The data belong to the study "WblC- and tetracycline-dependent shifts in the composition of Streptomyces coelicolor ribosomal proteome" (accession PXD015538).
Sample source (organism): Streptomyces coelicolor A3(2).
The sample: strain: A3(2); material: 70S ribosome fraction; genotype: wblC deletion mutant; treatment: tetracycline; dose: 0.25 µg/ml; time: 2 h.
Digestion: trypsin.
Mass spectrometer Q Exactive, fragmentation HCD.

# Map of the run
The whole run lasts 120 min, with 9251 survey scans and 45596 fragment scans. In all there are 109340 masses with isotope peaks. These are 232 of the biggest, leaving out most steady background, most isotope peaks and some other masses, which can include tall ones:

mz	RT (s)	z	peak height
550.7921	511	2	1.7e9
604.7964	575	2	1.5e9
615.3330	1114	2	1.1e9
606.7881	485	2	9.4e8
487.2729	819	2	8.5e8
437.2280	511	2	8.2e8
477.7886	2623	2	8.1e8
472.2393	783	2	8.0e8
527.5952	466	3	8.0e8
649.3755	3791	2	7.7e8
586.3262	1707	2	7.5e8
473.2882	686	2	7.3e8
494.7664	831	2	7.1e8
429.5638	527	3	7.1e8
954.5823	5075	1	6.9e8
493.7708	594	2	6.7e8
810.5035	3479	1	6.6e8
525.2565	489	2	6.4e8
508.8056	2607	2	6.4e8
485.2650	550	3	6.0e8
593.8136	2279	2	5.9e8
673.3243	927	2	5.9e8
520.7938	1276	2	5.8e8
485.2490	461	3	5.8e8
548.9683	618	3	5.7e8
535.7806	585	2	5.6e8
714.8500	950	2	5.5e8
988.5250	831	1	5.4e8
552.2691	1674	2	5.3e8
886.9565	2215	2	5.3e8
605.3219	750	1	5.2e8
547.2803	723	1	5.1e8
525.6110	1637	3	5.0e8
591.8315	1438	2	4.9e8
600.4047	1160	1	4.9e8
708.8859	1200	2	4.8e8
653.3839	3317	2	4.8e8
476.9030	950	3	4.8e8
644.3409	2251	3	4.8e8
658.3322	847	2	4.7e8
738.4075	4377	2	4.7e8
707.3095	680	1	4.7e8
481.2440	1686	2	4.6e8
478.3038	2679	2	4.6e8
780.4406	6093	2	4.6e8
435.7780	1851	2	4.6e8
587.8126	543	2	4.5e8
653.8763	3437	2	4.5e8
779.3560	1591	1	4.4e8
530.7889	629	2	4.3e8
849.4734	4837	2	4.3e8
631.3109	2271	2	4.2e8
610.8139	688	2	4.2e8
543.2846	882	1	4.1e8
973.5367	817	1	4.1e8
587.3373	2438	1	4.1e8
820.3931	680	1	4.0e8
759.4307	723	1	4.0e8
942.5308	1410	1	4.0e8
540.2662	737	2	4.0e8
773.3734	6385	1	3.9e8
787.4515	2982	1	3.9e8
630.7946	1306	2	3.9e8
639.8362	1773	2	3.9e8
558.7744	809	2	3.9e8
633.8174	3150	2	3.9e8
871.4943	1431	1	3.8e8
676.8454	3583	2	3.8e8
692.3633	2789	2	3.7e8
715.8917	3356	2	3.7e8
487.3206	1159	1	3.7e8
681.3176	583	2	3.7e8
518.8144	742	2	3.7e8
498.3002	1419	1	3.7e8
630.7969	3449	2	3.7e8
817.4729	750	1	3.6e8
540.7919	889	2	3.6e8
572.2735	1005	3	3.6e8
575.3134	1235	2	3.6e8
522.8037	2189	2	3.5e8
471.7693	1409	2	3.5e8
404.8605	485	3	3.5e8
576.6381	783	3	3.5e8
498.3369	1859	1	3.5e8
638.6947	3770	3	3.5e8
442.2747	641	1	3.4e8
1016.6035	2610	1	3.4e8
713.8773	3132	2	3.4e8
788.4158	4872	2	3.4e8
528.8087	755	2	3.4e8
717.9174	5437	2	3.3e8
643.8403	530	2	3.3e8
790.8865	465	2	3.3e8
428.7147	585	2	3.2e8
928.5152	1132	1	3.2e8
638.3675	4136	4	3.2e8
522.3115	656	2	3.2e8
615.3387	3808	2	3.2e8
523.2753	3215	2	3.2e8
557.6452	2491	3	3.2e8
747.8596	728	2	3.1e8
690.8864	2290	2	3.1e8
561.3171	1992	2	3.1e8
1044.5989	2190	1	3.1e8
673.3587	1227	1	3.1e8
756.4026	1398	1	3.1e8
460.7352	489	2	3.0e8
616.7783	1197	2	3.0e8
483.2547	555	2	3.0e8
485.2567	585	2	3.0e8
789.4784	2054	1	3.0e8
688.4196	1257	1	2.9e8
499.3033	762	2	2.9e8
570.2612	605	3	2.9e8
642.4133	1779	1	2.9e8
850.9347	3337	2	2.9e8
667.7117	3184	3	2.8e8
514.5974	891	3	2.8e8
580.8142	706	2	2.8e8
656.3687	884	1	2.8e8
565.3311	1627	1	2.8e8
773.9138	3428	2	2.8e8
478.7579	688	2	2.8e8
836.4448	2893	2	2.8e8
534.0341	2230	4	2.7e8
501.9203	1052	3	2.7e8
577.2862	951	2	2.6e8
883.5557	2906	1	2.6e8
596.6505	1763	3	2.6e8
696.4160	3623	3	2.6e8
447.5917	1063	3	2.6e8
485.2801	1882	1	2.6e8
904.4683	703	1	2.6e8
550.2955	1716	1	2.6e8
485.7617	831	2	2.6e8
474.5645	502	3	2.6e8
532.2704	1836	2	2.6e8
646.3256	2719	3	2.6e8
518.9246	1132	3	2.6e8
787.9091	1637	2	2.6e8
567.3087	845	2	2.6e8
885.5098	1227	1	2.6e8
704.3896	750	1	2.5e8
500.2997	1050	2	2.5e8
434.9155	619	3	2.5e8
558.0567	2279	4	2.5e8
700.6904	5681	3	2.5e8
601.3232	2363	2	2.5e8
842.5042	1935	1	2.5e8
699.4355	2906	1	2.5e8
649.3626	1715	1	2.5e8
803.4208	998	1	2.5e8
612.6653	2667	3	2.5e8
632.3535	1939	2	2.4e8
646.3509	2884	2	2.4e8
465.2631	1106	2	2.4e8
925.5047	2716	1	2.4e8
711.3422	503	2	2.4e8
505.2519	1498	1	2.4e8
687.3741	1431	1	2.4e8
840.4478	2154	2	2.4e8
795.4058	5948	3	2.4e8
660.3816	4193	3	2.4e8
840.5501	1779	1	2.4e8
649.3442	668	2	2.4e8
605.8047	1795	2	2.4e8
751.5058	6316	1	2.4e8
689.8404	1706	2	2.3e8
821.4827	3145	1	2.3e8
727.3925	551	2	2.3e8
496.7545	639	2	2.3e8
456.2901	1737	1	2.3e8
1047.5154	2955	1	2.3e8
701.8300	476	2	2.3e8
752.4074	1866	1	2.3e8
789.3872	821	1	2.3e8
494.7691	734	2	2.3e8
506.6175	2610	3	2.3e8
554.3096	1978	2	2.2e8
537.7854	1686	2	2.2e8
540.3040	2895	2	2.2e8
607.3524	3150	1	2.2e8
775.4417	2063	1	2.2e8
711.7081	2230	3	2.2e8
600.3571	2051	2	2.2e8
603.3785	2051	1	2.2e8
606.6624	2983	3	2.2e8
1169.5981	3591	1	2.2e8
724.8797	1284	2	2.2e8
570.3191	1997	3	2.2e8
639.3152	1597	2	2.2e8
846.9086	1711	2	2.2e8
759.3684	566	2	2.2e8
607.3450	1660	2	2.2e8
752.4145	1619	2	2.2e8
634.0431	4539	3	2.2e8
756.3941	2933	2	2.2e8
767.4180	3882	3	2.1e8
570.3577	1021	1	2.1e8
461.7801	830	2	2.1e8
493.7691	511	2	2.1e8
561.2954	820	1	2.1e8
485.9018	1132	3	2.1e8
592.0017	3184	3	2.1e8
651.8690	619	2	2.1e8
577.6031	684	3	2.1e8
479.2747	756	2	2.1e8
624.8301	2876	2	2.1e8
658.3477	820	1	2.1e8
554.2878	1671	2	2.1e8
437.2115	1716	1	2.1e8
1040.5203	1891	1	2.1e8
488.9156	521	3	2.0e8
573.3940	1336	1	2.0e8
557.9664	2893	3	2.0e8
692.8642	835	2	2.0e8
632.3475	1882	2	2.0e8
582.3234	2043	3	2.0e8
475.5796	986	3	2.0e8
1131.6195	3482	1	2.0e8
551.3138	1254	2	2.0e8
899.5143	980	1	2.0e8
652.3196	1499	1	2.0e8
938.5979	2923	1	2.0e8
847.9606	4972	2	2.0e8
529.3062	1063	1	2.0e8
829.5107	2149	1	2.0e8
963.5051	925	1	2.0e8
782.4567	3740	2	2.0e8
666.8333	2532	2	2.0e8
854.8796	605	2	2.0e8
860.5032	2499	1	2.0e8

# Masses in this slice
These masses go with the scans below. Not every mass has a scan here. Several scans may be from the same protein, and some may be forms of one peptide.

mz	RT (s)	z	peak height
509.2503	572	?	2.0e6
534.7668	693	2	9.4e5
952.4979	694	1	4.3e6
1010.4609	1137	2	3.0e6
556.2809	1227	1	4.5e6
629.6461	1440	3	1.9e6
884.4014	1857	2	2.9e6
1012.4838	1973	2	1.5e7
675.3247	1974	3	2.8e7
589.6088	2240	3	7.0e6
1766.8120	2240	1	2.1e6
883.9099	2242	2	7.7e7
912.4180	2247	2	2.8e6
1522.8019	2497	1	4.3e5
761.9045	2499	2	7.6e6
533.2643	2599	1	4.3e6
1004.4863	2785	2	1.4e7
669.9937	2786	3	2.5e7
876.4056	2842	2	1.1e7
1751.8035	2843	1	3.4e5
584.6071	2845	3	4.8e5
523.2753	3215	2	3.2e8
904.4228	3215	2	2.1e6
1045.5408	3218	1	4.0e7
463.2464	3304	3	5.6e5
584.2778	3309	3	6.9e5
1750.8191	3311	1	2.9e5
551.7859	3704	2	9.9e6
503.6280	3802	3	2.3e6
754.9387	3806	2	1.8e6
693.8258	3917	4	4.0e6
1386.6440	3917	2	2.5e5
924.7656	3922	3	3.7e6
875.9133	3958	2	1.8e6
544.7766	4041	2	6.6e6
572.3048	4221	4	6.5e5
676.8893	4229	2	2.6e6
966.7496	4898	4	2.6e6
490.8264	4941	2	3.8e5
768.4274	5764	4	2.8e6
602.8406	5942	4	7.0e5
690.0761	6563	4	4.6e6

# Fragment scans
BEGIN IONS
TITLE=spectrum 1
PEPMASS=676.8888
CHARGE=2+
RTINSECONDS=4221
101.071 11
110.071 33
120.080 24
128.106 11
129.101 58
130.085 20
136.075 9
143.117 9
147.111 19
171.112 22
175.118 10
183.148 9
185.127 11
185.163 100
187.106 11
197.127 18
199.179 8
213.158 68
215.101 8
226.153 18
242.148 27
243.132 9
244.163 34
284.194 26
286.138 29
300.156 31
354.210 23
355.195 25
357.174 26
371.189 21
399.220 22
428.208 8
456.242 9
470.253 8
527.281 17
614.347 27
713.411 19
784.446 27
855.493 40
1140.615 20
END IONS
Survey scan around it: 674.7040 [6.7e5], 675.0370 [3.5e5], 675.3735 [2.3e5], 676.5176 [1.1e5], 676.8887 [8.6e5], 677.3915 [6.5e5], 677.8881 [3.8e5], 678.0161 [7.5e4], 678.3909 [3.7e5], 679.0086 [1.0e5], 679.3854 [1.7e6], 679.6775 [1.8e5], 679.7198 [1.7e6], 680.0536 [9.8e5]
ID: VLADVAAVLEQPK
Conf.: 0.99
Next best: none
Source protein: Dihydrolipoamide acetyltransferase component of pyruvate dehydrogenase complex (bkdC1, Q9XA62)
Assigned peaks:
- a2, 185.163
- b2, 213.158
- y1-H2O, 129.101
- y8, 855.493
- y2, 244.163
- ADV internal, 286.138
- y7, 784.446
- y5, 614.347
- VAA internal, 242.148
- ADVA internal, 357.174
- b3, 284.194
- y3-NH3, 355.195
- y3-H2O, 354.210
- VA internal, 171.112
- b4, 399.220
- LEQ internal, 371.189
- y11, 1140.615
- y1-NH3, 130.085
- y1, 147.111
- y6, 713.411
- y2-H2O, 226.153
- DV-CO internal, 187.106
- imm(Q), 101.071
- LA internal, 185.127
- VA-CO internal, 143.117
- LE internal, 243.132
- DV internal, 215.101
- VLEQ internal, 470.253

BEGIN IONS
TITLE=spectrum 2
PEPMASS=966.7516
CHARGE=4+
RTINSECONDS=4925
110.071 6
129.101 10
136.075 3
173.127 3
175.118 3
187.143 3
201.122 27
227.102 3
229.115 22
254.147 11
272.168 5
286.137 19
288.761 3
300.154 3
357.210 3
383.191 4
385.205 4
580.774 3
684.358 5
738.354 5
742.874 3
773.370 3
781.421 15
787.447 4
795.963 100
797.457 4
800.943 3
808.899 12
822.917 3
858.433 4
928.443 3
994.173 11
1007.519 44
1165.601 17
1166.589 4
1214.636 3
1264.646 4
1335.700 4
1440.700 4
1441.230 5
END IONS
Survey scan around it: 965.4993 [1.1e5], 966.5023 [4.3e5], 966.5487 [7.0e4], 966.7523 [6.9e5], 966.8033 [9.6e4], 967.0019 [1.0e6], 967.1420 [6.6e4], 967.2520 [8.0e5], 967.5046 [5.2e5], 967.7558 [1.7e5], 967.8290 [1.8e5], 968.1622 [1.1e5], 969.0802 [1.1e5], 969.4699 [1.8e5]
ID: DLGVDLATVVPSGPDGIITREDVHAAVSAPEPAQAAAPR at M+1
Conf.: 0.90
Next best: none
Source protein: Dihydrolipoamide acetyltransferase component of pyruvate dehydrogenase complex (bkdC1, Q9XA62)
Assigned peaks:
- y10, 1007.519
- a2, 201.122
- b2, 229.115
- b3, 286.137
- y12, 1165.601
- y8, 781.421
- imm(H), 110.071
- b7, 684.358
- y2, 272.168
- y29(2+), 1440.700
- y13, 1264.646
- PDGI internal, 383.191
- b4, 385.205
- y14, 1335.700
- y1, 175.118
- PE internal, 227.102
- DLA internal, 300.154
- a4, 357.210

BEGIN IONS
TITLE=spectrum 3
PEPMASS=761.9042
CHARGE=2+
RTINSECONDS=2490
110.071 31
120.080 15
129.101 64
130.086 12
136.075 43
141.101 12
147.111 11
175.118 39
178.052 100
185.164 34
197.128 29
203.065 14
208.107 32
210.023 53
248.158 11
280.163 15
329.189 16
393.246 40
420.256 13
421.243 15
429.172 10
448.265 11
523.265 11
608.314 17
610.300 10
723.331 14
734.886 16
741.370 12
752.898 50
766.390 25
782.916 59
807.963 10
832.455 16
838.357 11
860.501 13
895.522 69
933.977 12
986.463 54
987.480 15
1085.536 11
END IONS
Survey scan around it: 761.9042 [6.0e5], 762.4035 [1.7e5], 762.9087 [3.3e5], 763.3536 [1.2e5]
ID: QPVLVGYGVSTSSTK
Conf.: 0.99
Next best: none
Source protein: Dihydrolipoamide acetyltransferase component of pyruvate dehydrogenase complex (bkdC1, Q9XA62)
Assigned peaks:
- y1-H2O, 129.101
- y10, 986.463
- prec-H2O(2+), 752.898
- imm(Y), 136.075
- b2-H2O, 208.107
- y8, 766.390
- b4-NH3, 421.243
- b4-H2O, 420.256
- y1-NH3, 130.086
- y5, 523.265
- y1, 147.111
- y11, 1085.536
- y2, 248.158
- y6, 610.300

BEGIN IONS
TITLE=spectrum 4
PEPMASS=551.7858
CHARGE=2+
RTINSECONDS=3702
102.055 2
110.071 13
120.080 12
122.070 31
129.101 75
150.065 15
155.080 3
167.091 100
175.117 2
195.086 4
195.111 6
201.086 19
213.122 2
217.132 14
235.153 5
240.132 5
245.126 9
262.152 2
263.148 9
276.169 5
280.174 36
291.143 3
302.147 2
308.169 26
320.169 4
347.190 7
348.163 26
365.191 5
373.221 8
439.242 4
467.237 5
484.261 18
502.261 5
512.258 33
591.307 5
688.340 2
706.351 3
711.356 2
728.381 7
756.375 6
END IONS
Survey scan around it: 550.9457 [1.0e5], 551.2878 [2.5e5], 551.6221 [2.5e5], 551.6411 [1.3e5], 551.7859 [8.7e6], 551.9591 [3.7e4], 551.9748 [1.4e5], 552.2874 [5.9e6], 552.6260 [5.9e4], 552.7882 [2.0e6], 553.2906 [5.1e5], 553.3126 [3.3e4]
ID: (cam)-HLGFPFKEA
Conf.: 0.65
Next best: H(cam)LGFPFKEA (0.25)
These differ only in where the modification sits.
Source protein: Large ribosomal subunit protein uL5 (rplE, Q9L0C8)
Assigned peaks (best match):
- a1, 167.091
- a2, 280.174
- b4, 512.258
- b2, 308.169
- y2-H2O, 201.086
- a4, 484.261
- FP-CO internal, 217.132
- imm(H), 110.071
- imm(F), 120.080
- FP internal, 245.126
- PFK internal, 373.221
- y3, 347.190
- a6, 728.381
- b6, 756.375
- b3, 365.191
- FK internal, 276.169
- y5, 591.307
- PFKE internal, 502.261
- b1, 195.086
- GFP internal, 302.147
- imm(E), 102.055

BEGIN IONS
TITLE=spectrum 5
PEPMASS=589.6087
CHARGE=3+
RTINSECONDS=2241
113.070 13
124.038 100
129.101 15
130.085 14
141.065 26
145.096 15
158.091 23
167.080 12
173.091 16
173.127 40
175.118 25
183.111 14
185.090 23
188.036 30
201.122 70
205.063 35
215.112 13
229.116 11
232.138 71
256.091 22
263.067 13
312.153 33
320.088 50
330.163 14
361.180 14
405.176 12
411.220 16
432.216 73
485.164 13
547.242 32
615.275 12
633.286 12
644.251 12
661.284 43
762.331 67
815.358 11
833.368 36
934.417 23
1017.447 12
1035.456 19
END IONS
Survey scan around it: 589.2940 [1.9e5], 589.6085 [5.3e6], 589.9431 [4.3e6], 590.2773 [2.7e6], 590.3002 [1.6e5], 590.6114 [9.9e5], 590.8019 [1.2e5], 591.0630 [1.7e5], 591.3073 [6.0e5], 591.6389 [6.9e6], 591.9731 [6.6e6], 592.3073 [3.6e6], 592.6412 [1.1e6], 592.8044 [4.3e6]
ID: GM(ox)DITVVTTATNDAEGR
Conf.: 0.99
Next best: none
Source protein: Large ribosomal subunit protein uL5 (rplE, Q9L0C8)
Assigned peaks:
- y4, 432.216
- y2, 232.138
- TV internal, 201.122
- y7, 762.331
- b3, 320.088
- y6, 661.284
- TV-CO internal, 173.127
- y8, 833.368
- b2, 205.063
- DIT-H2O internal, 312.153
- y5, 547.242
- b2-CH4SO, 141.065
- y1, 175.118
- y1-NH3, 158.091
- y9, 934.417
- b3-CH4SO, 256.091
- y10, 1035.456
- TA internal, 173.091
- TA-CO internal, 145.096
- y3, 361.180
- TV-H2O internal, 183.111
- DIT internal, 330.163
- M(ox)D internal, 263.067
- y2-NH3, 215.112
- b6, 633.286
- b6-H2O, 615.275
- y6-NH3, 644.251
- y10-H2O, 1017.447
- DI internal, 229.116
- y8-H2O, 815.358

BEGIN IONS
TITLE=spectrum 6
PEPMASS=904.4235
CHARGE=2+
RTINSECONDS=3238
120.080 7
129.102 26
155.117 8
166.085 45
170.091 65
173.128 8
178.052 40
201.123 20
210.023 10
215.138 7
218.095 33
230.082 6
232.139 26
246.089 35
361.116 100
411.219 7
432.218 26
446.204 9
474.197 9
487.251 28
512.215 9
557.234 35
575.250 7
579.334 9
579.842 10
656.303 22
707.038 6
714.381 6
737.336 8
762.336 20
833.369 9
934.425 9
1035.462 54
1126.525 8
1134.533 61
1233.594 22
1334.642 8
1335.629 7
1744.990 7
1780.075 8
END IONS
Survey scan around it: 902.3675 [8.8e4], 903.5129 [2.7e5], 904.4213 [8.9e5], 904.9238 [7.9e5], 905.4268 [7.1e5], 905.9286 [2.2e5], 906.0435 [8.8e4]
Compared with scan 5, the neutral mass is about 41.03 Da heavier. The peaks in common include that scan's y2, y4, y7, y8, y9 and y10. Moved by the same mass: that scan's b2 to 246.089, b3 to 361.116.
ID: (cam)-GMDITVVTTATNDAEGR
Conf.: 0.60
Next best: GM(cam)DITVVTTATNDAEGR (0.10)
These differ only in where the modification sits.
Source protein: Large ribosomal subunit protein uL5 (rplE, Q9L0C8), if the peptide is right
Assigned peaks (best match):
- b3, 361.116
- y11, 1134.533
- y10, 1035.462
- b5-H2O, 557.234
- b2, 246.089
- a2, 218.095
- y2, 232.139
- y4, 432.218
- y12, 1233.594
- b6-H2O, 656.303
- TV internal, 201.123
- y7, 762.336
- a4, 446.204
- y9, 934.425
- y8, 833.369
- b4, 474.197
- TV-CO internal, 173.128
- y13, 1334.642
- IT internal, 215.138
- b5, 575.250

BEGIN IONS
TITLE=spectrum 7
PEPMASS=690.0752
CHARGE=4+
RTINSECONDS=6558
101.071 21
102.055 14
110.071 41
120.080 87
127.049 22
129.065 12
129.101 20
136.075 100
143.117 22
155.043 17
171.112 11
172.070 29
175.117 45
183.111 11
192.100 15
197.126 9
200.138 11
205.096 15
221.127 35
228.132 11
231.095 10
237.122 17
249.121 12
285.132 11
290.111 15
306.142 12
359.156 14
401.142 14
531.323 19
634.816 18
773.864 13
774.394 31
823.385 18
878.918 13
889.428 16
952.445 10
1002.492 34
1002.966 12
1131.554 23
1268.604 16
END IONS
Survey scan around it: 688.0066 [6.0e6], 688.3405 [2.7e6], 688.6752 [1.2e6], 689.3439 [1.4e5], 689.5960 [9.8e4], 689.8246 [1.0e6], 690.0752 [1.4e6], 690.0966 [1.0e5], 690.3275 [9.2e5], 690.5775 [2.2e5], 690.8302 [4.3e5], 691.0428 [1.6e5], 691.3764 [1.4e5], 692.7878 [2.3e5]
ID: GNYTFGLTEQ(deam)VMFHEIDQDKIDR
Conf.: 0.65
Next best: GNYTFGLTEQVMFHEIDQDKIDR at M+1 (0.25)
Deamidation and a 13C precursor both add about 1 Da.
Source protein: Large ribosomal subunit protein uL5 (rplE, Q9L0C8)
Assigned peaks (best match):
- imm(Y), 136.075
- imm(F), 120.080
- y1, 175.117
- imm(H), 110.071
- TF-CO internal, 221.127
- y6, 774.394
- b2, 172.070
- y9, 1131.554
- GL-CO internal, 143.117
- imm(Q), 101.071
- y4, 531.323
- y10(2+), 634.816
- b21(3+), 823.385
- b2-NH3, 155.043
- y10, 1268.604
- y7, 889.428
- FG internal, 205.096
- imm(E), 102.055
- y12(2+), 773.864
- y14-H2O(2+), 878.918
- TFG internal, 306.142
- TF internal, 249.121
- y16(2+), 1002.966
- GL internal, 171.112
- FH internal, 285.132
- y15(2+), 952.445
- TE internal, 231.095

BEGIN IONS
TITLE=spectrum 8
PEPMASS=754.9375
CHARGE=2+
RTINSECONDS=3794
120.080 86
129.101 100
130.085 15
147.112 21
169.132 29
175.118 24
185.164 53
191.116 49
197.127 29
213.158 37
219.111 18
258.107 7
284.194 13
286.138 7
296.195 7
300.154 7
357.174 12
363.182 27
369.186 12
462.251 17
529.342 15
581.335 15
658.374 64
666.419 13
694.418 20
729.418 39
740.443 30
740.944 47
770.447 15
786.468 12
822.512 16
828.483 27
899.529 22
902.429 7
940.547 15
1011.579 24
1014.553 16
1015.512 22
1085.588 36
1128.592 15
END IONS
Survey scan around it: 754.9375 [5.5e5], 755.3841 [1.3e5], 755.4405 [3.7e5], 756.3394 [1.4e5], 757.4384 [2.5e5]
Compared with scan 1, the neutral mass is about 156.10 Da heavier. Shared peaks include that scan's b2 and b3. Moved by the same mass: that scan's y5 to 770.447 (y6 here), y7 to 940.547 (y8 here), y8 to 1011.579 (y9 here).
ID: VLADVAAVLEQPKR
Conf.: 0.90
Next best: none
Source protein: Dihydrolipoamide acetyltransferase component of pyruvate dehydrogenase complex (bkdC1, Q9XA62)
Assigned peaks:
- a2, 185.164
- b2, 213.158
- y9, 1011.579
- y1, 175.118
- y6, 770.447
- y8, 940.547
- b3, 284.194

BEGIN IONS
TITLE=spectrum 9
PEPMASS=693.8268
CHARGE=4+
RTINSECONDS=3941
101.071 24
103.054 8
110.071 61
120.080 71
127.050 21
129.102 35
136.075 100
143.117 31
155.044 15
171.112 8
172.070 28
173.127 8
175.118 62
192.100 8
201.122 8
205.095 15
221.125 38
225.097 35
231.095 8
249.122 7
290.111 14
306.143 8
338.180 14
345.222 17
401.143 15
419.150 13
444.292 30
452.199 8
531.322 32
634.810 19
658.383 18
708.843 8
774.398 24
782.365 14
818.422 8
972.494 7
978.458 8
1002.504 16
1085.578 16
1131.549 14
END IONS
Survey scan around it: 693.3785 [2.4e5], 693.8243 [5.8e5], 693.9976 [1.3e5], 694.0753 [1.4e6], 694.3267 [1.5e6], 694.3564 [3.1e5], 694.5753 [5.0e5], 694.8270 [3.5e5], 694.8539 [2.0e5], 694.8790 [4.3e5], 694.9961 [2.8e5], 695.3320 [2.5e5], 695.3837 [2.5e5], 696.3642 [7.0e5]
ID: GNYTFGLTEQVM(ox)FHEIDQDKIDR
Conf.: 0.90
Next best: none
Source protein: Large ribosomal subunit protein uL5 (rplE, Q9L0C8)
Assigned peaks:
- imm(Y), 136.075
- imm(F), 120.080
- y1, 175.118
- imm(H), 110.071
- TF-CO internal, 221.125
- y4, 531.322
- GL-CO internal, 143.117
- b2, 172.070
- imm(Q), 101.071
- y6, 774.398
- y10(2+), 634.810
- y8, 1002.504
- b2-NH3, 155.044
- FG internal, 205.095
- y9, 1131.549
- b4-NH3, 419.150
- GL internal, 171.112
- TFG internal, 306.143
- TE internal, 231.095
- TF internal, 249.122

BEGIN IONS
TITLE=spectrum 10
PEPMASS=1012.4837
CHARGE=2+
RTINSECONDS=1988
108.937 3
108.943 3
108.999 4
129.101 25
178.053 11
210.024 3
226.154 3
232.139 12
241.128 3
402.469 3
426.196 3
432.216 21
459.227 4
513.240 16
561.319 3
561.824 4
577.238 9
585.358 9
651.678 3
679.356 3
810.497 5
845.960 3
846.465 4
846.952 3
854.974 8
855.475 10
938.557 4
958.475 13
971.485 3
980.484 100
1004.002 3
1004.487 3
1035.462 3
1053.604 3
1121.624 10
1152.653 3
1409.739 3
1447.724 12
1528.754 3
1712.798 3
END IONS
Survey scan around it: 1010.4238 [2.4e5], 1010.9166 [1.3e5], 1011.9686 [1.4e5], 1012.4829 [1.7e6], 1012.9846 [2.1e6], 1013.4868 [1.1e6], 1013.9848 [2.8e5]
Compared with scan 5, the neutral mass is about 257.15 Da heavier. Shared peaks include scan 5's y2, y4 and y10. Moved by the same mass: scan 5's b3 to 577.238 (b5 here).
ID: TRGM(ox)DITVVTTATNDAEGR
Conf.: 0.60
Next best: none
Source protein: Large ribosomal subunit protein uL5 (rplE, Q9L0C8), if the peptide is right
Assigned peaks:
- prec-CH4SO(2+), 980.484
- y4, 432.216
- b5-CH4SO, 513.240
- y14, 1447.724
- y2, 232.139
- b5, 577.238
- b15-CH4SO, 1528.754
- b2-NH3, 241.128
- y10, 1035.462
- b9-H2O, 971.485

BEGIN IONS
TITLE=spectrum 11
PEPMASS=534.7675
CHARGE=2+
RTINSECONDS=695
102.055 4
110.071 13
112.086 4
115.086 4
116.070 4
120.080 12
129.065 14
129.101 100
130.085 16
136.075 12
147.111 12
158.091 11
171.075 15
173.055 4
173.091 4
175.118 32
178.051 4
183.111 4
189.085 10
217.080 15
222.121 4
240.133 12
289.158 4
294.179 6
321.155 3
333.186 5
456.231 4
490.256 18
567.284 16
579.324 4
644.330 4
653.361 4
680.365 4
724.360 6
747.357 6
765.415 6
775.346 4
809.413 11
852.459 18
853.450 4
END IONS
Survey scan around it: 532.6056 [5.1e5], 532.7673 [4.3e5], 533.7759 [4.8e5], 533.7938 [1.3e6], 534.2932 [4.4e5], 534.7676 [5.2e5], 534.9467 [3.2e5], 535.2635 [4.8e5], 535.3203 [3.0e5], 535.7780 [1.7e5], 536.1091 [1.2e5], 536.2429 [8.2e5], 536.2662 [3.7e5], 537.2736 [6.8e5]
ID: TDSSVREFK
Conf.: 0.99
Next best: none
Source protein: Dihydrolipoamide acetyltransferase component of pyruvate dehydrogenase complex (bkdC1, Q9XA62)
Assigned peaks:
- y1-H2O, 129.101
- y7, 852.459
- y1-NH3, 130.085
- b2, 217.080
- imm(F), 120.080
- y1, 147.111
- a2, 189.085
- y6, 765.415
- a7, 747.357
- y2, 294.179
- imm(R-NH3), 112.086
- y4, 579.324
- b7, 775.346
- imm(E), 102.055

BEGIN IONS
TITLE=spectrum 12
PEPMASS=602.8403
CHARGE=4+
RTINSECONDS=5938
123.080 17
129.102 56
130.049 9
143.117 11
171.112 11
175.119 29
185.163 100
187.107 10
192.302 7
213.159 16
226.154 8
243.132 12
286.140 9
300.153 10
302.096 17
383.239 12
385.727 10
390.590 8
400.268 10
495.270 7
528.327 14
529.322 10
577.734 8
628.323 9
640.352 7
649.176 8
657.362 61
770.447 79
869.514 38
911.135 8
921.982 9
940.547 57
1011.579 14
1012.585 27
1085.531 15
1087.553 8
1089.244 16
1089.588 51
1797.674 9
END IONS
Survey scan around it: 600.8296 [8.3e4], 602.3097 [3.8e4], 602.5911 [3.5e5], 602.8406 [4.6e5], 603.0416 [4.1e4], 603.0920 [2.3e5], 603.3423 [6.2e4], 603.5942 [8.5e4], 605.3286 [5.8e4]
ID: LVDGELGSKVLADVAAVLEQPKR at M+1
Conf.: 0.90
Next best: none
Source protein: Dihydrolipoamide acetyltransferase component of pyruvate dehydrogenase complex (bkdC1, Q9XA62)
Assigned peaks:
- a2, 185.163
- y6, 770.447
- y5, 657.362
- y8, 940.547
- y21-NH3(2+), 1089.588
- y7, 869.514
- y1, 175.119
- y9 13C, 1012.585
- DGE internal, 302.096
- b2, 213.159
- y4, 528.327
- y9, 1011.579
- y3-NH3, 383.239
- EL internal, 243.132
- LG internal, 171.112
- LG-CO internal, 143.117
- y3, 400.268
- GEL internal, 300.153
- y6(2+), 385.727
- ADV internal, 286.140
- PK internal, 226.154
- y5-NH3, 640.352

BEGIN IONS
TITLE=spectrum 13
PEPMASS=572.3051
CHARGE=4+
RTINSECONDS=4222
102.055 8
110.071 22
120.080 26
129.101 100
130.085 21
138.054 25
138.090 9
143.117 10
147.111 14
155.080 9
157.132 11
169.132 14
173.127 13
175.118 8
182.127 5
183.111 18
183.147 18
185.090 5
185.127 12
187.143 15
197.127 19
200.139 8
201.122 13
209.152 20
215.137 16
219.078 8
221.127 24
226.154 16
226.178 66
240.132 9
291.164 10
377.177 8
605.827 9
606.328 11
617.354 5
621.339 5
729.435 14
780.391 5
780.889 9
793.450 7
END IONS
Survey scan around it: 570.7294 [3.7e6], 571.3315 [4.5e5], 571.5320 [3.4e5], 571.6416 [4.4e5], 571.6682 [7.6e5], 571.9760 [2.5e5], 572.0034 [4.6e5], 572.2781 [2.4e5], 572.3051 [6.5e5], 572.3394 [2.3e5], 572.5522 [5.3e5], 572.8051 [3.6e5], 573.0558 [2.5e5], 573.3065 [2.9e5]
ID: QVTTLALSFDHRLVDGELGSK
Conf.: 0.60
Next best: none
Source protein: Dihydrolipoamide acetyltransferase component of pyruvate dehydrogenase complex (bkdC1, Q9XA62), if the peptide is right
Assigned peaks:
- y1-H2O, 129.101
- imm(F), 120.080
- imm(H), 110.071
- y1-NH3, 130.085
- y1, 147.111
- y11(2+) 13C, 606.328
- y3, 291.164
- y11(2+), 605.827
- imm(E), 102.055
- a2, 200.139
- y14(2+), 780.391

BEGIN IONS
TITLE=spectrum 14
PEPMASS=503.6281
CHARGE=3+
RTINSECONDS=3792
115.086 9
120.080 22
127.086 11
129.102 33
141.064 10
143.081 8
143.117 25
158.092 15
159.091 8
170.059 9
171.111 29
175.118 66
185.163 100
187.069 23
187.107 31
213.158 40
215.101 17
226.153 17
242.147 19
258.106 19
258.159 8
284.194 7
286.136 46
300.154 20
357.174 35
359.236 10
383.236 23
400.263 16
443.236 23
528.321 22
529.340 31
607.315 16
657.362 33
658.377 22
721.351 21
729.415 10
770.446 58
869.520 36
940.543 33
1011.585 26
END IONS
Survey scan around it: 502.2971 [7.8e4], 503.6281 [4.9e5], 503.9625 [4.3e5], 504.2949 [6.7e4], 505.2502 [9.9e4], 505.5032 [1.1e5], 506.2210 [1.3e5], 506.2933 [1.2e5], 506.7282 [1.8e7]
Same neutral mass as scan 8, at another charge and at about the same time. The peaks in common include that scan's b2, b3, y1, y6, y8 and y9.
ID: VLADVAAVLEQPKR
Conf.: 0.99
Next best: none
Source protein: Dihydrolipoamide acetyltransferase component of pyruvate dehydrogenase complex (bkdC1, Q9XA62)
Assigned peaks:
- a2, 185.163
- y1, 175.118
- y6, 770.446
- ADV internal, 286.136
- b2, 213.158
- y7, 869.520
- ADVA internal, 357.174
- y5, 657.362
- y8, 940.543
- DV-CO internal, 187.107
- VA internal, 171.111
- y9, 1011.585
- VA-CO internal, 143.117
- AD internal, 187.069
- y3-NH3, 383.236
- y4, 528.321
- LAD internal, 300.154
- VAA internal, 242.147
- EQ internal, 258.106
- PK internal, 226.153
- DV internal, 215.101
- y3, 400.263
- y1-NH3, 158.092
- AA-CO internal, 115.086
- AA internal, 143.081
- b3, 284.194

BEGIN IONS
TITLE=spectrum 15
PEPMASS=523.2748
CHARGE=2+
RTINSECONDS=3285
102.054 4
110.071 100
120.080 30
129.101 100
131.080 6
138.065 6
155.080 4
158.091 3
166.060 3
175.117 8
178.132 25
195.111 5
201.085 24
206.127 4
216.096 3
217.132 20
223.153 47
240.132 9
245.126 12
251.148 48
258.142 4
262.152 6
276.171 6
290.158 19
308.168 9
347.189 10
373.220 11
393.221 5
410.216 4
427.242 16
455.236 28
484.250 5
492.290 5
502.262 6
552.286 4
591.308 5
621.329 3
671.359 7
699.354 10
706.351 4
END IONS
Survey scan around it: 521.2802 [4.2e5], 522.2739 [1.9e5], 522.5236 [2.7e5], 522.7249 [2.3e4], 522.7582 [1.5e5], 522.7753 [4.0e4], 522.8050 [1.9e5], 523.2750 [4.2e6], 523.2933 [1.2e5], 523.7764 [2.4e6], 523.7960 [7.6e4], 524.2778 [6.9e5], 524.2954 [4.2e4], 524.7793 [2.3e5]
ID: HLGFPFKEA
Conf.: 0.99
Next best: none
Source protein: Large ribosomal subunit protein uL5 (rplE, Q9L0C8)
Assigned peaks:
- imm(H), 110.071
- b2, 251.148
- a2, 223.153
- imm(F), 120.080
- b4, 455.236
- y2-H2O, 201.085
- FP-CO internal, 217.132
- b3-H2O, 290.158
- a4, 427.242
- FP internal, 245.126
- PFK internal, 373.220
- b6, 699.354
- y3, 347.189
- b3, 308.168
- KE-H2O internal, 240.132
- a6, 671.359
- PFKE internal, 502.262
- y5, 591.308
- imm(E), 102.054
- KE internal, 258.142
- b5, 552.286

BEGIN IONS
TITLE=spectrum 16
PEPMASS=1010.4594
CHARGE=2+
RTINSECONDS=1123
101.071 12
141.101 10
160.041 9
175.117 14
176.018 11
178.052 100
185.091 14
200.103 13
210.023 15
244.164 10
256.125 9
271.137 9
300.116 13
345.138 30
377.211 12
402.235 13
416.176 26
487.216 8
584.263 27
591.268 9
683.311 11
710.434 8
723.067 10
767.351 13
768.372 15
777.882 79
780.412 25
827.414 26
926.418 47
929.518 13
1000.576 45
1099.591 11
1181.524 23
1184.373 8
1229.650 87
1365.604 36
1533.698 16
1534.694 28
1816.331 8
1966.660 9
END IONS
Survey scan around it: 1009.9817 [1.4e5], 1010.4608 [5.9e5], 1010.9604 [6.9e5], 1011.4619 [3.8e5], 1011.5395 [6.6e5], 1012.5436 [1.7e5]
ID: SEQAAPAPSPSAPSSYDTTR
Conf.: 0.99
Next best: none
Source protein: Dihydrolipoamide acetyltransferase component of pyruvate dehydrogenase complex (bkdC1, Q9XA62)
Assigned peaks:
- y8, 926.418
- b15, 1365.604
- b3, 345.138
- y15 13C, 1534.694
- b6, 584.263
- b4, 416.176
- y11, 1181.524
- y15, 1533.698
- y1, 175.117
- y15(2+), 767.351
- imm(Q), 101.071
- y3, 377.211
- y13(2+), 683.311
- APS internal, 256.125
- QAA internal, 271.137
- y11(2+), 591.268
- b5, 487.216

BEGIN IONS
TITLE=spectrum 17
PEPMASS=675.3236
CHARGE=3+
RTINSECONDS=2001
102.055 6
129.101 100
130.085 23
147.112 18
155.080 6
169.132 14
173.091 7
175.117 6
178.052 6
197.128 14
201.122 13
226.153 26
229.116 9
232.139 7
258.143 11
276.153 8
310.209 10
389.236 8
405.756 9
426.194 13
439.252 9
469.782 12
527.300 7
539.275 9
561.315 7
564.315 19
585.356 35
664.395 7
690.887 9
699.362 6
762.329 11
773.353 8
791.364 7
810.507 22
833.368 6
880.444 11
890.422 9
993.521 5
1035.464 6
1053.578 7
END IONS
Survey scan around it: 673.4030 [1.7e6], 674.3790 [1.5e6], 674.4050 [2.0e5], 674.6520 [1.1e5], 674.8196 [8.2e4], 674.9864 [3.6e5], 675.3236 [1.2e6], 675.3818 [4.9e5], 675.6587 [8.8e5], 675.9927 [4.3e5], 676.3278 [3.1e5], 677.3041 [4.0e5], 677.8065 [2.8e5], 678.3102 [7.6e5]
Relative to scan 5, this peptide measures about 257.14 Da heavier. Recurring here: scan 5's y1, y2, y7, y8 and y10.
ID: TRGM(ox)DITVVTTATNDAEGR
Conf.: 0.90
Next best: none
Source protein: Large ribosomal subunit protein uL5 (rplE, Q9L0C8)
Assigned peaks:
- y7, 762.329
- b7-H2O, 773.353
- y2, 232.139
- b7, 791.364
- y8, 833.368
- y10, 1035.464
- imm(E), 102.055
- y1, 175.117

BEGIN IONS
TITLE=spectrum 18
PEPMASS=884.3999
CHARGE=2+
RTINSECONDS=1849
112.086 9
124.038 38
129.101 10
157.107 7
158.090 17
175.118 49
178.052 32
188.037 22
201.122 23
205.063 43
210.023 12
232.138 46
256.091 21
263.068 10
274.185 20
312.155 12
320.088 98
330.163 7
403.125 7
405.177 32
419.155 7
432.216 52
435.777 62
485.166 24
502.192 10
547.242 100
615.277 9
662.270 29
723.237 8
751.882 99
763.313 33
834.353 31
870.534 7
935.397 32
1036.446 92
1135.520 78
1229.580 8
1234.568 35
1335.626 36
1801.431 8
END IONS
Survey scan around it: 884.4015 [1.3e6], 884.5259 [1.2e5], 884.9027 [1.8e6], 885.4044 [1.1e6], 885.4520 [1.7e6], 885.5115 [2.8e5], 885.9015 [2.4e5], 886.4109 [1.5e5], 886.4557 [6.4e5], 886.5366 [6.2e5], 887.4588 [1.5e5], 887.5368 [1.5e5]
Relative to scan 5, this peptide measures about 0.98 Da heavier. Shared peaks include scan 5's b2, b3, y1, y2, y4 and y5. Shifted by that mass: scan 5's y6 to 662.270, y7 to 763.313, y8 to 834.353, y9 to 935.397, y10 to 1036.446.
ID: GM(ox)DITVVTTATN(deam)DAEGR
Conf.: 0.99
Next best: none
Source protein: Large ribosomal subunit protein uL5 (rplE, Q9L0C8)
Assigned peaks:
- y5, 547.242
- b3, 320.088
- y10, 1036.446
- y11, 1135.520
- y4, 432.216
- y1, 175.118
- y2, 232.138
- b2, 205.063
- y13, 1335.626
- y7, 763.313
- y9, 935.397
- y8, 834.353
- y6, 662.270
- TV internal, 201.122
- b3-CH4SO, 256.091
- y1-NH3, 158.090
- DIT-H2O internal, 312.155
- M(ox)D internal, 263.068
- imm(R-NH3), 112.086
- b6-H2O, 615.277
- DIT internal, 330.163
- y1-H2O, 157.107

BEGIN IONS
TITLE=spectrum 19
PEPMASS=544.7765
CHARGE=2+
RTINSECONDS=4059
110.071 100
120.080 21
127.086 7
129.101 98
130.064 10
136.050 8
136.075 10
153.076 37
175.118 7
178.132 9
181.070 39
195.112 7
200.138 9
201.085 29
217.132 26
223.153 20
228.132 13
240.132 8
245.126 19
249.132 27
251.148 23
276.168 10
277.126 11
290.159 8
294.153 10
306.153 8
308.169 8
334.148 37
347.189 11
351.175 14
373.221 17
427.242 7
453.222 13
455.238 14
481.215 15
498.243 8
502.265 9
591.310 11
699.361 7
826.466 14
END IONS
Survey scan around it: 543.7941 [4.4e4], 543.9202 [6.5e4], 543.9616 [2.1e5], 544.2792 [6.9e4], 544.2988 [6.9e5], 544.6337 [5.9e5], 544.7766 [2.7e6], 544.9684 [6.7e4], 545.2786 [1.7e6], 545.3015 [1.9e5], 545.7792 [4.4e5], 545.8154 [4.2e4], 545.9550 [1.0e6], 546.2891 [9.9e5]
Against scan 15, the neutral mass is about 43.00 Da heavier. The peaks in common include that scan's y3 and y5. Moved by the same mass: scan 15's b2 to 294.153, b3 to 351.175, b4 to 498.243.
ID: (carb)-HLGFPFKEA
Conf.: 0.90
Next best: none
Source protein: Large ribosomal subunit protein uL5 (rplE, Q9L0C8)
Assigned peaks:
- imm(H), 110.071
- b1, 181.070
- a1, 153.076
- y2-H2O, 201.085
- imm(F), 120.080
- PFK internal, 373.221
- b3, 351.175
- y3, 347.189
- y5, 591.310
- b2, 294.153
- PFKE internal, 502.265
- b4, 498.243

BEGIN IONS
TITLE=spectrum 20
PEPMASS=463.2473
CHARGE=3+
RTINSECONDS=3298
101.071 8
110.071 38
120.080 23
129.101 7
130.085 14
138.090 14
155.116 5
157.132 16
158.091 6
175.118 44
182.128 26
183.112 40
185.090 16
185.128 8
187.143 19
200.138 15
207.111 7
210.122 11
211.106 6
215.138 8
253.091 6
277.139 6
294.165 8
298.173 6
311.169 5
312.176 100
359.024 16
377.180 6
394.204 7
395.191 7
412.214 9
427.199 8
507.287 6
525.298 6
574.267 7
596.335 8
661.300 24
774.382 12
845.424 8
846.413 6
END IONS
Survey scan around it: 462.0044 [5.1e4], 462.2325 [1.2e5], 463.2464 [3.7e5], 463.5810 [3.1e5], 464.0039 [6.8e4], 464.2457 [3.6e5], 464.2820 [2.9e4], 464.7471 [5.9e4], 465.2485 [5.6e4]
ID: QVTTLALSFDHR
Conf.: 0.99
Next best: none
Source protein: Dihydrolipoamide acetyltransferase component of pyruvate dehydrogenase complex (bkdC1, Q9XA62)
Assigned peaks:
- y2, 312.176
- y1, 175.118
- imm(H), 110.071
- y5, 661.300
- imm(F), 120.080
- TL-CO internal, 187.143
- LA-CO internal, 157.132
- a2, 200.138
- y6, 774.382
- b2-H2O, 210.122
- b4-H2O, 412.214
- TL internal, 215.138
- y7, 845.424
- y3, 427.199
- LA internal, 185.128
- b6-H2O, 596.335
- a1, 101.071
- y2-H2O, 294.165
- y4, 574.267
- b5-H2O, 525.298
- y1-NH3, 158.091
- DH internal, 253.091
- b2-NH3, 211.106
- b3-H2O, 311.169

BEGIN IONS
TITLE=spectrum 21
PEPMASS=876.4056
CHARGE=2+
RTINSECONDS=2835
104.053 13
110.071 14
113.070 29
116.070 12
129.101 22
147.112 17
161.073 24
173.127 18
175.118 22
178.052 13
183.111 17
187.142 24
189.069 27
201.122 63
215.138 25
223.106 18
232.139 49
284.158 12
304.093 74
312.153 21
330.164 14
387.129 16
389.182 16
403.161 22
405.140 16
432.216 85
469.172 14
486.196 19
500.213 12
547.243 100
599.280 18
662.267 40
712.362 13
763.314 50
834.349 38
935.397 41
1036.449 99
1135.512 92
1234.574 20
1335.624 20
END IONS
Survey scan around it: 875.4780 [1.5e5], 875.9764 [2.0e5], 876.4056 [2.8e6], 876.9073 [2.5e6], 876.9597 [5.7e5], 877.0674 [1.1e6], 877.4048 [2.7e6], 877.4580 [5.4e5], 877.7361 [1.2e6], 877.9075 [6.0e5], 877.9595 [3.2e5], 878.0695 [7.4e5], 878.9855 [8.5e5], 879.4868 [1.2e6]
Compared with scan 18, the neutral mass is about 15.99 Da lighter. The peaks in common include scan 18's y5, y6, y7, y8, y9, y10, y11 and y13. Shifted by that mass: that scan's b2 to 189.069, b3 to 304.093.
ID: GMDITVVTTATN(deam)DAEGR
Conf.: 0.99
Next best: none
Source protein: Large ribosomal subunit protein uL5 (rplE, Q9L0C8)
Assigned peaks:
- y5, 547.243
- y10, 1036.449
- y11, 1135.512
- y4, 432.216
- b3, 304.093
- TV internal, 201.122
- y7, 763.314
- y2, 232.139
- y9, 935.397
- y6, 662.267
- y8, 834.349
- b2, 189.069
- IT internal, 215.138
- IT-CO internal, 187.142
- a2, 161.073
- y1, 175.118
- DIT-H2O internal, 312.153
- y13, 1335.624
- y12, 1234.574
- TV-CO internal, 173.127
- b6-H2O, 599.280
- TV-H2O internal, 183.111
- DIT internal, 330.164
- imm(M), 104.053
- b5-H2O, 500.213

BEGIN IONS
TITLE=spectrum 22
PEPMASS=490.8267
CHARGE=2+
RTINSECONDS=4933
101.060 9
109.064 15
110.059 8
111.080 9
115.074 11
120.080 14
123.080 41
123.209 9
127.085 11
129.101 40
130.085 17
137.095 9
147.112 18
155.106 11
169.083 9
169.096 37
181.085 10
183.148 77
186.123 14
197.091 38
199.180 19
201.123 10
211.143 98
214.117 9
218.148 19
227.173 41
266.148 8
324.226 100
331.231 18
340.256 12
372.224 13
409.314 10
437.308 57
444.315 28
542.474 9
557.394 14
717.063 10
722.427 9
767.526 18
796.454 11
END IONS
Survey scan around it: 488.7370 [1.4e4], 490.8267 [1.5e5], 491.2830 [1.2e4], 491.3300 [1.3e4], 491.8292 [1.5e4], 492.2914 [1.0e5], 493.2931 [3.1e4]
ID: VNPLLLIAK
Conf.: 0.99
Next best: none
Source protein: Dihydrolipoamide acetyltransferase component of pyruvate dehydrogenase complex (bkdC1, Q9XA62)
Assigned peaks:
- PLL internal, 324.226
- PLLL internal, 437.308
- y1-H2O, 129.101
- b2-NH3, 197.091
- y4, 444.315
- y2, 218.148
- y3, 331.231
- y1, 147.112
- y7, 767.526
- y1-NH3, 130.085
- a2, 186.123
- y5, 557.394
- LLL internal, 340.256
- y2-NH3, 201.123
- b2, 214.117

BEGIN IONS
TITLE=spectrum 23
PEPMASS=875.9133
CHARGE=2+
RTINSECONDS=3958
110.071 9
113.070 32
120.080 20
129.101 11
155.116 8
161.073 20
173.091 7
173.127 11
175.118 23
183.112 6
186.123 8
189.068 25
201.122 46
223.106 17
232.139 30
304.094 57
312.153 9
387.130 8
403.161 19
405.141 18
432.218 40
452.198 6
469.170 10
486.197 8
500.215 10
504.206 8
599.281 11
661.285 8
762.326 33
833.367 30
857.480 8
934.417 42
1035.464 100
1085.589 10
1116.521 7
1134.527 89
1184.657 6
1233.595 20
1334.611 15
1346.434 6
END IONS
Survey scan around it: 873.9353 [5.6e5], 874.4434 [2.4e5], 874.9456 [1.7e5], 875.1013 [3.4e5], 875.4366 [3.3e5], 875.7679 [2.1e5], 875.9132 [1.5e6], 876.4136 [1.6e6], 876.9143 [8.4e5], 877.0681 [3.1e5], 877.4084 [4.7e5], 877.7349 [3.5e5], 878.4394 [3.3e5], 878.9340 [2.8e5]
Compared with scan 21, the neutral mass is about 0.98 Da lighter. The peaks in common include scan 21's b2, b3, y1, y2 and y4. Moved by the same mass: that scan's y6 to 661.285, y7 to 762.326, y8 to 833.367, y9 to 934.417, y10 to 1035.464.
ID: GMDITVVTTATNDAEGR
Conf.: 0.95
Next best: none
Source protein: Large ribosomal subunit protein uL5 (rplE, Q9L0C8)
Assigned peaks:
- y10, 1035.464
- y11, 1134.527
- b3, 304.094
- TV internal, 201.122
- y9, 934.417
- y4, 432.218
- y7, 762.326
- y2, 232.139
- y8, 833.367
- b2, 189.068
- y1, 175.118
- a2, 161.073
- y12, 1233.595
- TV-CO internal, 173.127
- b6-H2O, 599.281
- b5-H2O, 500.215
- y6, 661.285
- y11-H2O, 1116.521
- TA internal, 173.091
- TV-H2O internal, 183.112

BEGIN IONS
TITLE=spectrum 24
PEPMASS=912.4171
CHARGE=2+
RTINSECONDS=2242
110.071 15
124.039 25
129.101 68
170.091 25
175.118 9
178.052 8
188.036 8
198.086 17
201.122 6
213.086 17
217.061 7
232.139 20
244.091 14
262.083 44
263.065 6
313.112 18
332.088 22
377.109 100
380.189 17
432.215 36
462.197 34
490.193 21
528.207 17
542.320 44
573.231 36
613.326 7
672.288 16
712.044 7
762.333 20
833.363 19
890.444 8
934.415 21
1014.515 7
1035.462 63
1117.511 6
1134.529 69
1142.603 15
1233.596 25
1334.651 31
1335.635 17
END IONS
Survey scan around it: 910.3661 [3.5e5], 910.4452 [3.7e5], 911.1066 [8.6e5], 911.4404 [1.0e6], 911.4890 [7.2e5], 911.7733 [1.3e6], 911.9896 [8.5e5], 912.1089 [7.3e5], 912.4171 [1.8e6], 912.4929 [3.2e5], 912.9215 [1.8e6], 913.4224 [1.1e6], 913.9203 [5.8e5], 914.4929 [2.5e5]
Compared with scan 5, this peptide measures about 57.02 Da heavier. The peaks in common include scan 5's y1, y2, y4, y7, y8, y9 and y10. Shifted by that mass: scan 5's b2 to 262.083, b3 to 377.109.
ID: (cam)-GM(ox)DITVVTTATNDAEGR
Conf.: 0.85
Next best: none
Source protein: Large ribosomal subunit protein uL5 (rplE, Q9L0C8)
Assigned peaks:
- b3, 377.109
- y11, 1134.529
- y10, 1035.462
- b2, 262.083
- y4, 432.215
- b5-H2O, 573.231
- a4, 462.197
- y13, 1334.651
- y12, 1233.596
- b4, 490.193
- y9, 934.415
- y2, 232.139
- y7, 762.333
- y8, 833.363
- b3-CH4SO, 313.112
- b2-CH4SO, 198.086
- y1, 175.118
- y11-NH3, 1117.511
- TV internal, 201.122

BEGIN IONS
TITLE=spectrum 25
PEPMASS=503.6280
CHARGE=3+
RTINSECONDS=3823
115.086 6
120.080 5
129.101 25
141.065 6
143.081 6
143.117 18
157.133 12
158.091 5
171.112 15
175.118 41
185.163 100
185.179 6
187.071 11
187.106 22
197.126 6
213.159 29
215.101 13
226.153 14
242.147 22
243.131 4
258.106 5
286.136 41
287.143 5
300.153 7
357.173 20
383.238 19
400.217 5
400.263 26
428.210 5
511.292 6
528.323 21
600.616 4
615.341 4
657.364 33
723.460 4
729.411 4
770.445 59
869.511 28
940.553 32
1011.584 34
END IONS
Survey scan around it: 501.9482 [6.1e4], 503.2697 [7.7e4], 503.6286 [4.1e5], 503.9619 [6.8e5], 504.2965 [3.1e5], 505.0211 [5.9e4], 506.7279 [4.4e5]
The same precursor as scan 14. Shared peaks include scan 14's y1, y3, y4, y5, y6, y7, y8 and y9.
ID: VLADVAAVLEQPKR
Conf.: 0.99
Next best: none
Source protein: Dihydrolipoamide acetyltransferase component of pyruvate dehydrogenase complex (bkdC1, Q9XA62)
Assigned peaks:
- a2, 185.163
- y6, 770.445
- ADV internal, 286.136
- y1, 175.118
- y9, 1011.584
- y5, 657.364
- y8, 940.553
- b2, 213.159
- y7, 869.511
- y3, 400.263
- DV-CO internal, 187.106
- VAA internal, 242.147
- y4, 528.323
- ADVA internal, 357.173
- y3-NH3, 383.238
- VA-CO internal, 143.117
- VA internal, 171.112
- PK internal, 226.153
- DV internal, 215.101
- AD internal, 187.071
- LAD internal, 300.153
- AA-CO internal, 115.086
- AA internal, 143.081
- y4-NH3, 511.292
- EQ internal, 258.106
- y1-NH3, 158.091
- LE internal, 243.131

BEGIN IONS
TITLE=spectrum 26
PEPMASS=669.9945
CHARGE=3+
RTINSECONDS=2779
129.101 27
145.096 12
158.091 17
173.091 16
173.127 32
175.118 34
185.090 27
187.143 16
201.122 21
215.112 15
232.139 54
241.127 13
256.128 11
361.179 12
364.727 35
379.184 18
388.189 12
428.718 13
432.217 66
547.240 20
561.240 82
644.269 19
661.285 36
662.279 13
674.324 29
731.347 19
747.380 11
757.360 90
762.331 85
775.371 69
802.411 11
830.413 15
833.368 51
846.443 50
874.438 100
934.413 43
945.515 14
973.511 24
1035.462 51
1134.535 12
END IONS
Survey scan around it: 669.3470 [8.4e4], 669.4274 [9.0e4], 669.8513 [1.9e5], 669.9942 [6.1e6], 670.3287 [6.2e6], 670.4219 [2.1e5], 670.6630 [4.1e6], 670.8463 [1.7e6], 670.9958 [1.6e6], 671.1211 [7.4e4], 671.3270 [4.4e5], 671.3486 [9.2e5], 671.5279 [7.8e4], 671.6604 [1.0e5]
Against scan 17, this peptide measures about 15.99 Da lighter. Shared peaks include that scan's y1, y2, y7, y8 and y10. Moved by the same mass: that scan's b7 to 775.371.
ID: TRGMDITVVTTATNDAEGR
Conf.: 0.99
Next best: none
Source protein: Large ribosomal subunit protein uL5 (rplE, Q9L0C8)
Assigned peaks:
- b8, 874.438
- b7-H2O, 757.360
- y7, 762.331
- b5, 561.240
- b7, 775.371
- y4, 432.217
- y2, 232.139
- y10, 1035.462
- y8, 833.368
- a8, 846.443
- y9, 934.413
- y6, 661.285
- y1, 175.118
- TV-CO internal, 173.127
- b6, 674.324
- b9, 973.511
- TV internal, 201.122
- y5, 547.240
- b7-H2O(2+), 379.184
- b3(2+), 158.091
- TA internal, 173.091
- y2-NH3, 215.112
- a9, 945.515
- b8-H2O(2+), 428.718
- b2-NH3, 241.127
- b7(2+), 388.189
- y3, 361.179
- TA-CO internal, 145.096
- y11, 1134.535
- a7, 747.380

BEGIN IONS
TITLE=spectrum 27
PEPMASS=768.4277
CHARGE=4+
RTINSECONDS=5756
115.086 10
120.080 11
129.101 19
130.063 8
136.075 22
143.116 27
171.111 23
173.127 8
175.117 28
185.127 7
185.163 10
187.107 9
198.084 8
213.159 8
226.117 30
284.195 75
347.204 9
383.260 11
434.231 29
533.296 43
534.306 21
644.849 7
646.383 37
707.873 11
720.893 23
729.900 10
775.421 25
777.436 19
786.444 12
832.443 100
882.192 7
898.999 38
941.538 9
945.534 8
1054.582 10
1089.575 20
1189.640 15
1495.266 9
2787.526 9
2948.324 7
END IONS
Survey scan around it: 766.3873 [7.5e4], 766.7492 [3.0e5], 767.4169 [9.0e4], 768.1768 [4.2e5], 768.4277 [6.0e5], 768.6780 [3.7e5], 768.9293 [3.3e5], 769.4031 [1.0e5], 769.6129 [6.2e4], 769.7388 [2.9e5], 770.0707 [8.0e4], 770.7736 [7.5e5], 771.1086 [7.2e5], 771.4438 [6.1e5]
ID: GLIVPNIKDAHAQTLPQLAGSLGELVSTAR at M+1
Conf.: 0.99
Next best: none
Source protein: Dihydrolipoamide acetyltransferase component of pyruvate dehydrogenase complex (bkdC1, Q9XA62)
Assigned peaks:
- y8, 832.443
- b3, 284.195
- y5, 533.296
- b17(2+), 898.999
- y6, 646.383
- PQ internal, 226.117
- y4, 434.231
- y1, 175.117
- a2, 143.116
- y7, 775.421
- b2, 171.111
- b14-H2O(2+), 720.893
- y11, 1089.575
- b15-H2O(2+), 777.436
- b15(2+), 786.444
- b4, 383.260
- IV-CO internal, 185.163
- b21-NH3(2+), 1054.582
- b14(2+), 729.900
- y3, 347.204
- VS internal, 187.107
- IV internal, 213.159
- y9, 945.534
- LA internal, 185.127

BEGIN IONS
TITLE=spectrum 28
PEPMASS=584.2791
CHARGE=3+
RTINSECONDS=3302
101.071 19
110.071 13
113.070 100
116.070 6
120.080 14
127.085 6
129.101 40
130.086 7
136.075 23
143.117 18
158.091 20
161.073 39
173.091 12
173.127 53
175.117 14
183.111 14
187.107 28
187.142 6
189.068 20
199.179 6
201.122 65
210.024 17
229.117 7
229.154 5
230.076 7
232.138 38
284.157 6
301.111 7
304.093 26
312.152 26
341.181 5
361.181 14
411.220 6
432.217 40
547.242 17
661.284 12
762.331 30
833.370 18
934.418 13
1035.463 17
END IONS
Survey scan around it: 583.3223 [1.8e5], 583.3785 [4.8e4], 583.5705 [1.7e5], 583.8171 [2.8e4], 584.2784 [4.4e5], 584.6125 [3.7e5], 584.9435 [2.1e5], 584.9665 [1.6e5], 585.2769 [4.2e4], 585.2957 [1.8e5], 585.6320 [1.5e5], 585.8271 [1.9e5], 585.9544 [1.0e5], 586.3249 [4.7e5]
The same neutral mass as scan 23, at another charge, but 11 min earlier. Recurring here: scan 23's y1, y2, y4, y6, y7, y8, y9 and y10.
ID: GMDITVVTTATNDAEGR
Conf.: 0.99
Next best: none
Source protein: Large ribosomal subunit protein uL5 (rplE, Q9L0C8)
Assigned peaks:
- y4, 432.217
- a2, 161.073
- y2, 232.138
- y7, 762.331
- b3, 304.093
- y1-NH3, 158.091
- b2, 189.068
- y8, 833.370
- y5, 547.242
- y10, 1035.463
- y1, 175.117
- y3, 361.181
- y9, 934.418
- y6, 661.284
- NDA internal, 301.111

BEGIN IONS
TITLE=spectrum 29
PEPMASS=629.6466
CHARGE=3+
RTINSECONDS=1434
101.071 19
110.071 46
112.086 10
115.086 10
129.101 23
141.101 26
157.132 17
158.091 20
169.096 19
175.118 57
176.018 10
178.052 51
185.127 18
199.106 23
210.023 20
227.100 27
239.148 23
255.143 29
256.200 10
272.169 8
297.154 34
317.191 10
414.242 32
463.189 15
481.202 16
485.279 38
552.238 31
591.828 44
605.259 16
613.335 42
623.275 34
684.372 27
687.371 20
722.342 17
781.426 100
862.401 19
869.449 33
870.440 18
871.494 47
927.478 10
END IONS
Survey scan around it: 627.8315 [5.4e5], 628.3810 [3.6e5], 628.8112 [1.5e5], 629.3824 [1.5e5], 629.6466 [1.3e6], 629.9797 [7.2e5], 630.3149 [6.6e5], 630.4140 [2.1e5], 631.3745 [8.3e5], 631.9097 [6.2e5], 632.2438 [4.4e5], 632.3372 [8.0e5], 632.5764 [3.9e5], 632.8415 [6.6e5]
ID: EDVHAAVSAPEPAQAAAPR
Conf.: 0.99
Next best: none
Source protein: Dihydrolipoamide acetyltransferase component of pyruvate dehydrogenase complex (bkdC1, Q9XA62)
Assigned peaks:
- y8, 781.426
- y1, 175.118
- imm(H), 110.071
- y6, 613.335
- y5, 485.279
- PAQ internal, 297.154
- b6, 623.275
- y4, 414.242
- b5, 552.238
- y2-NH3, 255.143
- y7, 684.372
- PE internal, 227.100
- AP-CO internal, 141.101
- PE-CO internal, 199.106
- y1-NH3, 158.091
- b9-H2O, 862.401
- imm(Q), 101.071
- AP internal, 169.096
- y18-H2O(2+), 870.440
- b7, 722.342
- b4, 481.202
- b6-H2O, 605.259
- b4-H2O, 463.189
- imm(R-NH3), 112.086
- y2, 272.169

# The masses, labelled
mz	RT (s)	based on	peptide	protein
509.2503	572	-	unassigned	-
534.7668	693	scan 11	TDSSVREFK	bkdC1
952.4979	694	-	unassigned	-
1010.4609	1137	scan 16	SEQAAPAPSPSAPSSYDTTR	bkdC1
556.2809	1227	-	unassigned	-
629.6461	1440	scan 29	EDVHAAVSAPEPAQAAAPR	bkdC1
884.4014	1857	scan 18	GM(ox)DITVVTTATN(deam)DAEGR	rplE
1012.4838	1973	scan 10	TRGM(ox)DITVVTTATNDAEGR (uncertain)	rplE, if the peptide is right
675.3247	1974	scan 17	TRGM(ox)DITVVTTATNDAEGR	rplE
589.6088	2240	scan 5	GM(ox)DITVVTTATNDAEGR	rplE
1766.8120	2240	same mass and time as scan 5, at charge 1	GM(ox)DITVVTTATNDAEGR	rplE
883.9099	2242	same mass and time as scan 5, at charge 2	GM(ox)DITVVTTATNDAEGR	rplE
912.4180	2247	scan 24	(cam)-GM(ox)DITVVTTATNDAEGR	rplE
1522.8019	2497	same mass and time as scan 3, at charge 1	QPVLVGYGVSTSSTK	bkdC1
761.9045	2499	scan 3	QPVLVGYGVSTSSTK	bkdC1
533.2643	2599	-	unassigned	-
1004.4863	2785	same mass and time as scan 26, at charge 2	TRGMDITVVTTATNDAEGR	rplE
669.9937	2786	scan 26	TRGMDITVVTTATNDAEGR	rplE
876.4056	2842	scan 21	GMDITVVTTATN(deam)DAEGR	rplE
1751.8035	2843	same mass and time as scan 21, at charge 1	GMDITVVTTATN(deam)DAEGR	rplE
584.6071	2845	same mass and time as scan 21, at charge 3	GMDITVVTTATN(deam)DAEGR	rplE
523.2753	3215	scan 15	HLGFPFKEA	rplE
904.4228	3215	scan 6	(cam)-GMDITVVTTATNDAEGR (uncertain)	rplE, if the peptide is right
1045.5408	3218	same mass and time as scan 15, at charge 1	HLGFPFKEA	rplE
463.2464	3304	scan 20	QVTTLALSFDHR	bkdC1
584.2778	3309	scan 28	GMDITVVTTATNDAEGR	rplE
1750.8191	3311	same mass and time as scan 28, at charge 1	GMDITVVTTATNDAEGR	rplE
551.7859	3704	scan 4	(cam)-HLGFPFKEA (site uncertain)	rplE
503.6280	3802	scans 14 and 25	VLADVAAVLEQPKR	bkdC1
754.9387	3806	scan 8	VLADVAAVLEQPKR	bkdC1
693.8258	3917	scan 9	GNYTFGLTEQVM(ox)FHEIDQDKIDR	rplE
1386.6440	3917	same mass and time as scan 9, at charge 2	GNYTFGLTEQVM(ox)FHEIDQDKIDR	rplE
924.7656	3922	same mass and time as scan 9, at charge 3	GNYTFGLTEQVM(ox)FHEIDQDKIDR	rplE
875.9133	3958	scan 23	GMDITVVTTATNDAEGR	rplE
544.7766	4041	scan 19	(carb)-HLGFPFKEA	rplE
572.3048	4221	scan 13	QVTTLALSFDHRLVDGELGSK (uncertain)	bkdC1, if the peptide is right
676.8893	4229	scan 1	VLADVAAVLEQPK	bkdC1
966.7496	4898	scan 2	DLGVDLATVVPSGPDGIITREDVHAAVSAPEPAQAAAPR at M+1	bkdC1
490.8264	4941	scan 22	VNPLLLIAK	bkdC1
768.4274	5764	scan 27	GLIVPNIKDAHAQTLPQLAGSLGELVSTAR at M+1	bkdC1
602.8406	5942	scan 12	LVDGELGSKVLADVAAVLEQPKR at M+1	bkdC1
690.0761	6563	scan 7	GNYTFGLTEQ(deam)VMFHEIDQDKIDR (uncertain)	rplE

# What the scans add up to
- Scans 1, 2, 3, 8, 11, 12, 14, 16, 20, 22, 25, 27 and 29: 11 peptides of Dihydrolipoamide acetyltransferase component of pyruvate dehydrogenase complex (bkdC1, Q9XA62). These scans cover residues 2-10, 107-121, 180-238, 294-302, 342-371 and 430-464 of its 469 residues. Scan 13 may belong here too.
- Scans 4, 5, 7, 9, 15, 17, 18, 19, 21, 23, 24, 26 and 28: 4 peptides of Large ribosomal subunit protein uL5 (rplE, Q9L0C8). These scans cover residues 131-172 and 177-185 of its 185 residues. Scans 6 and 10 may belong here too.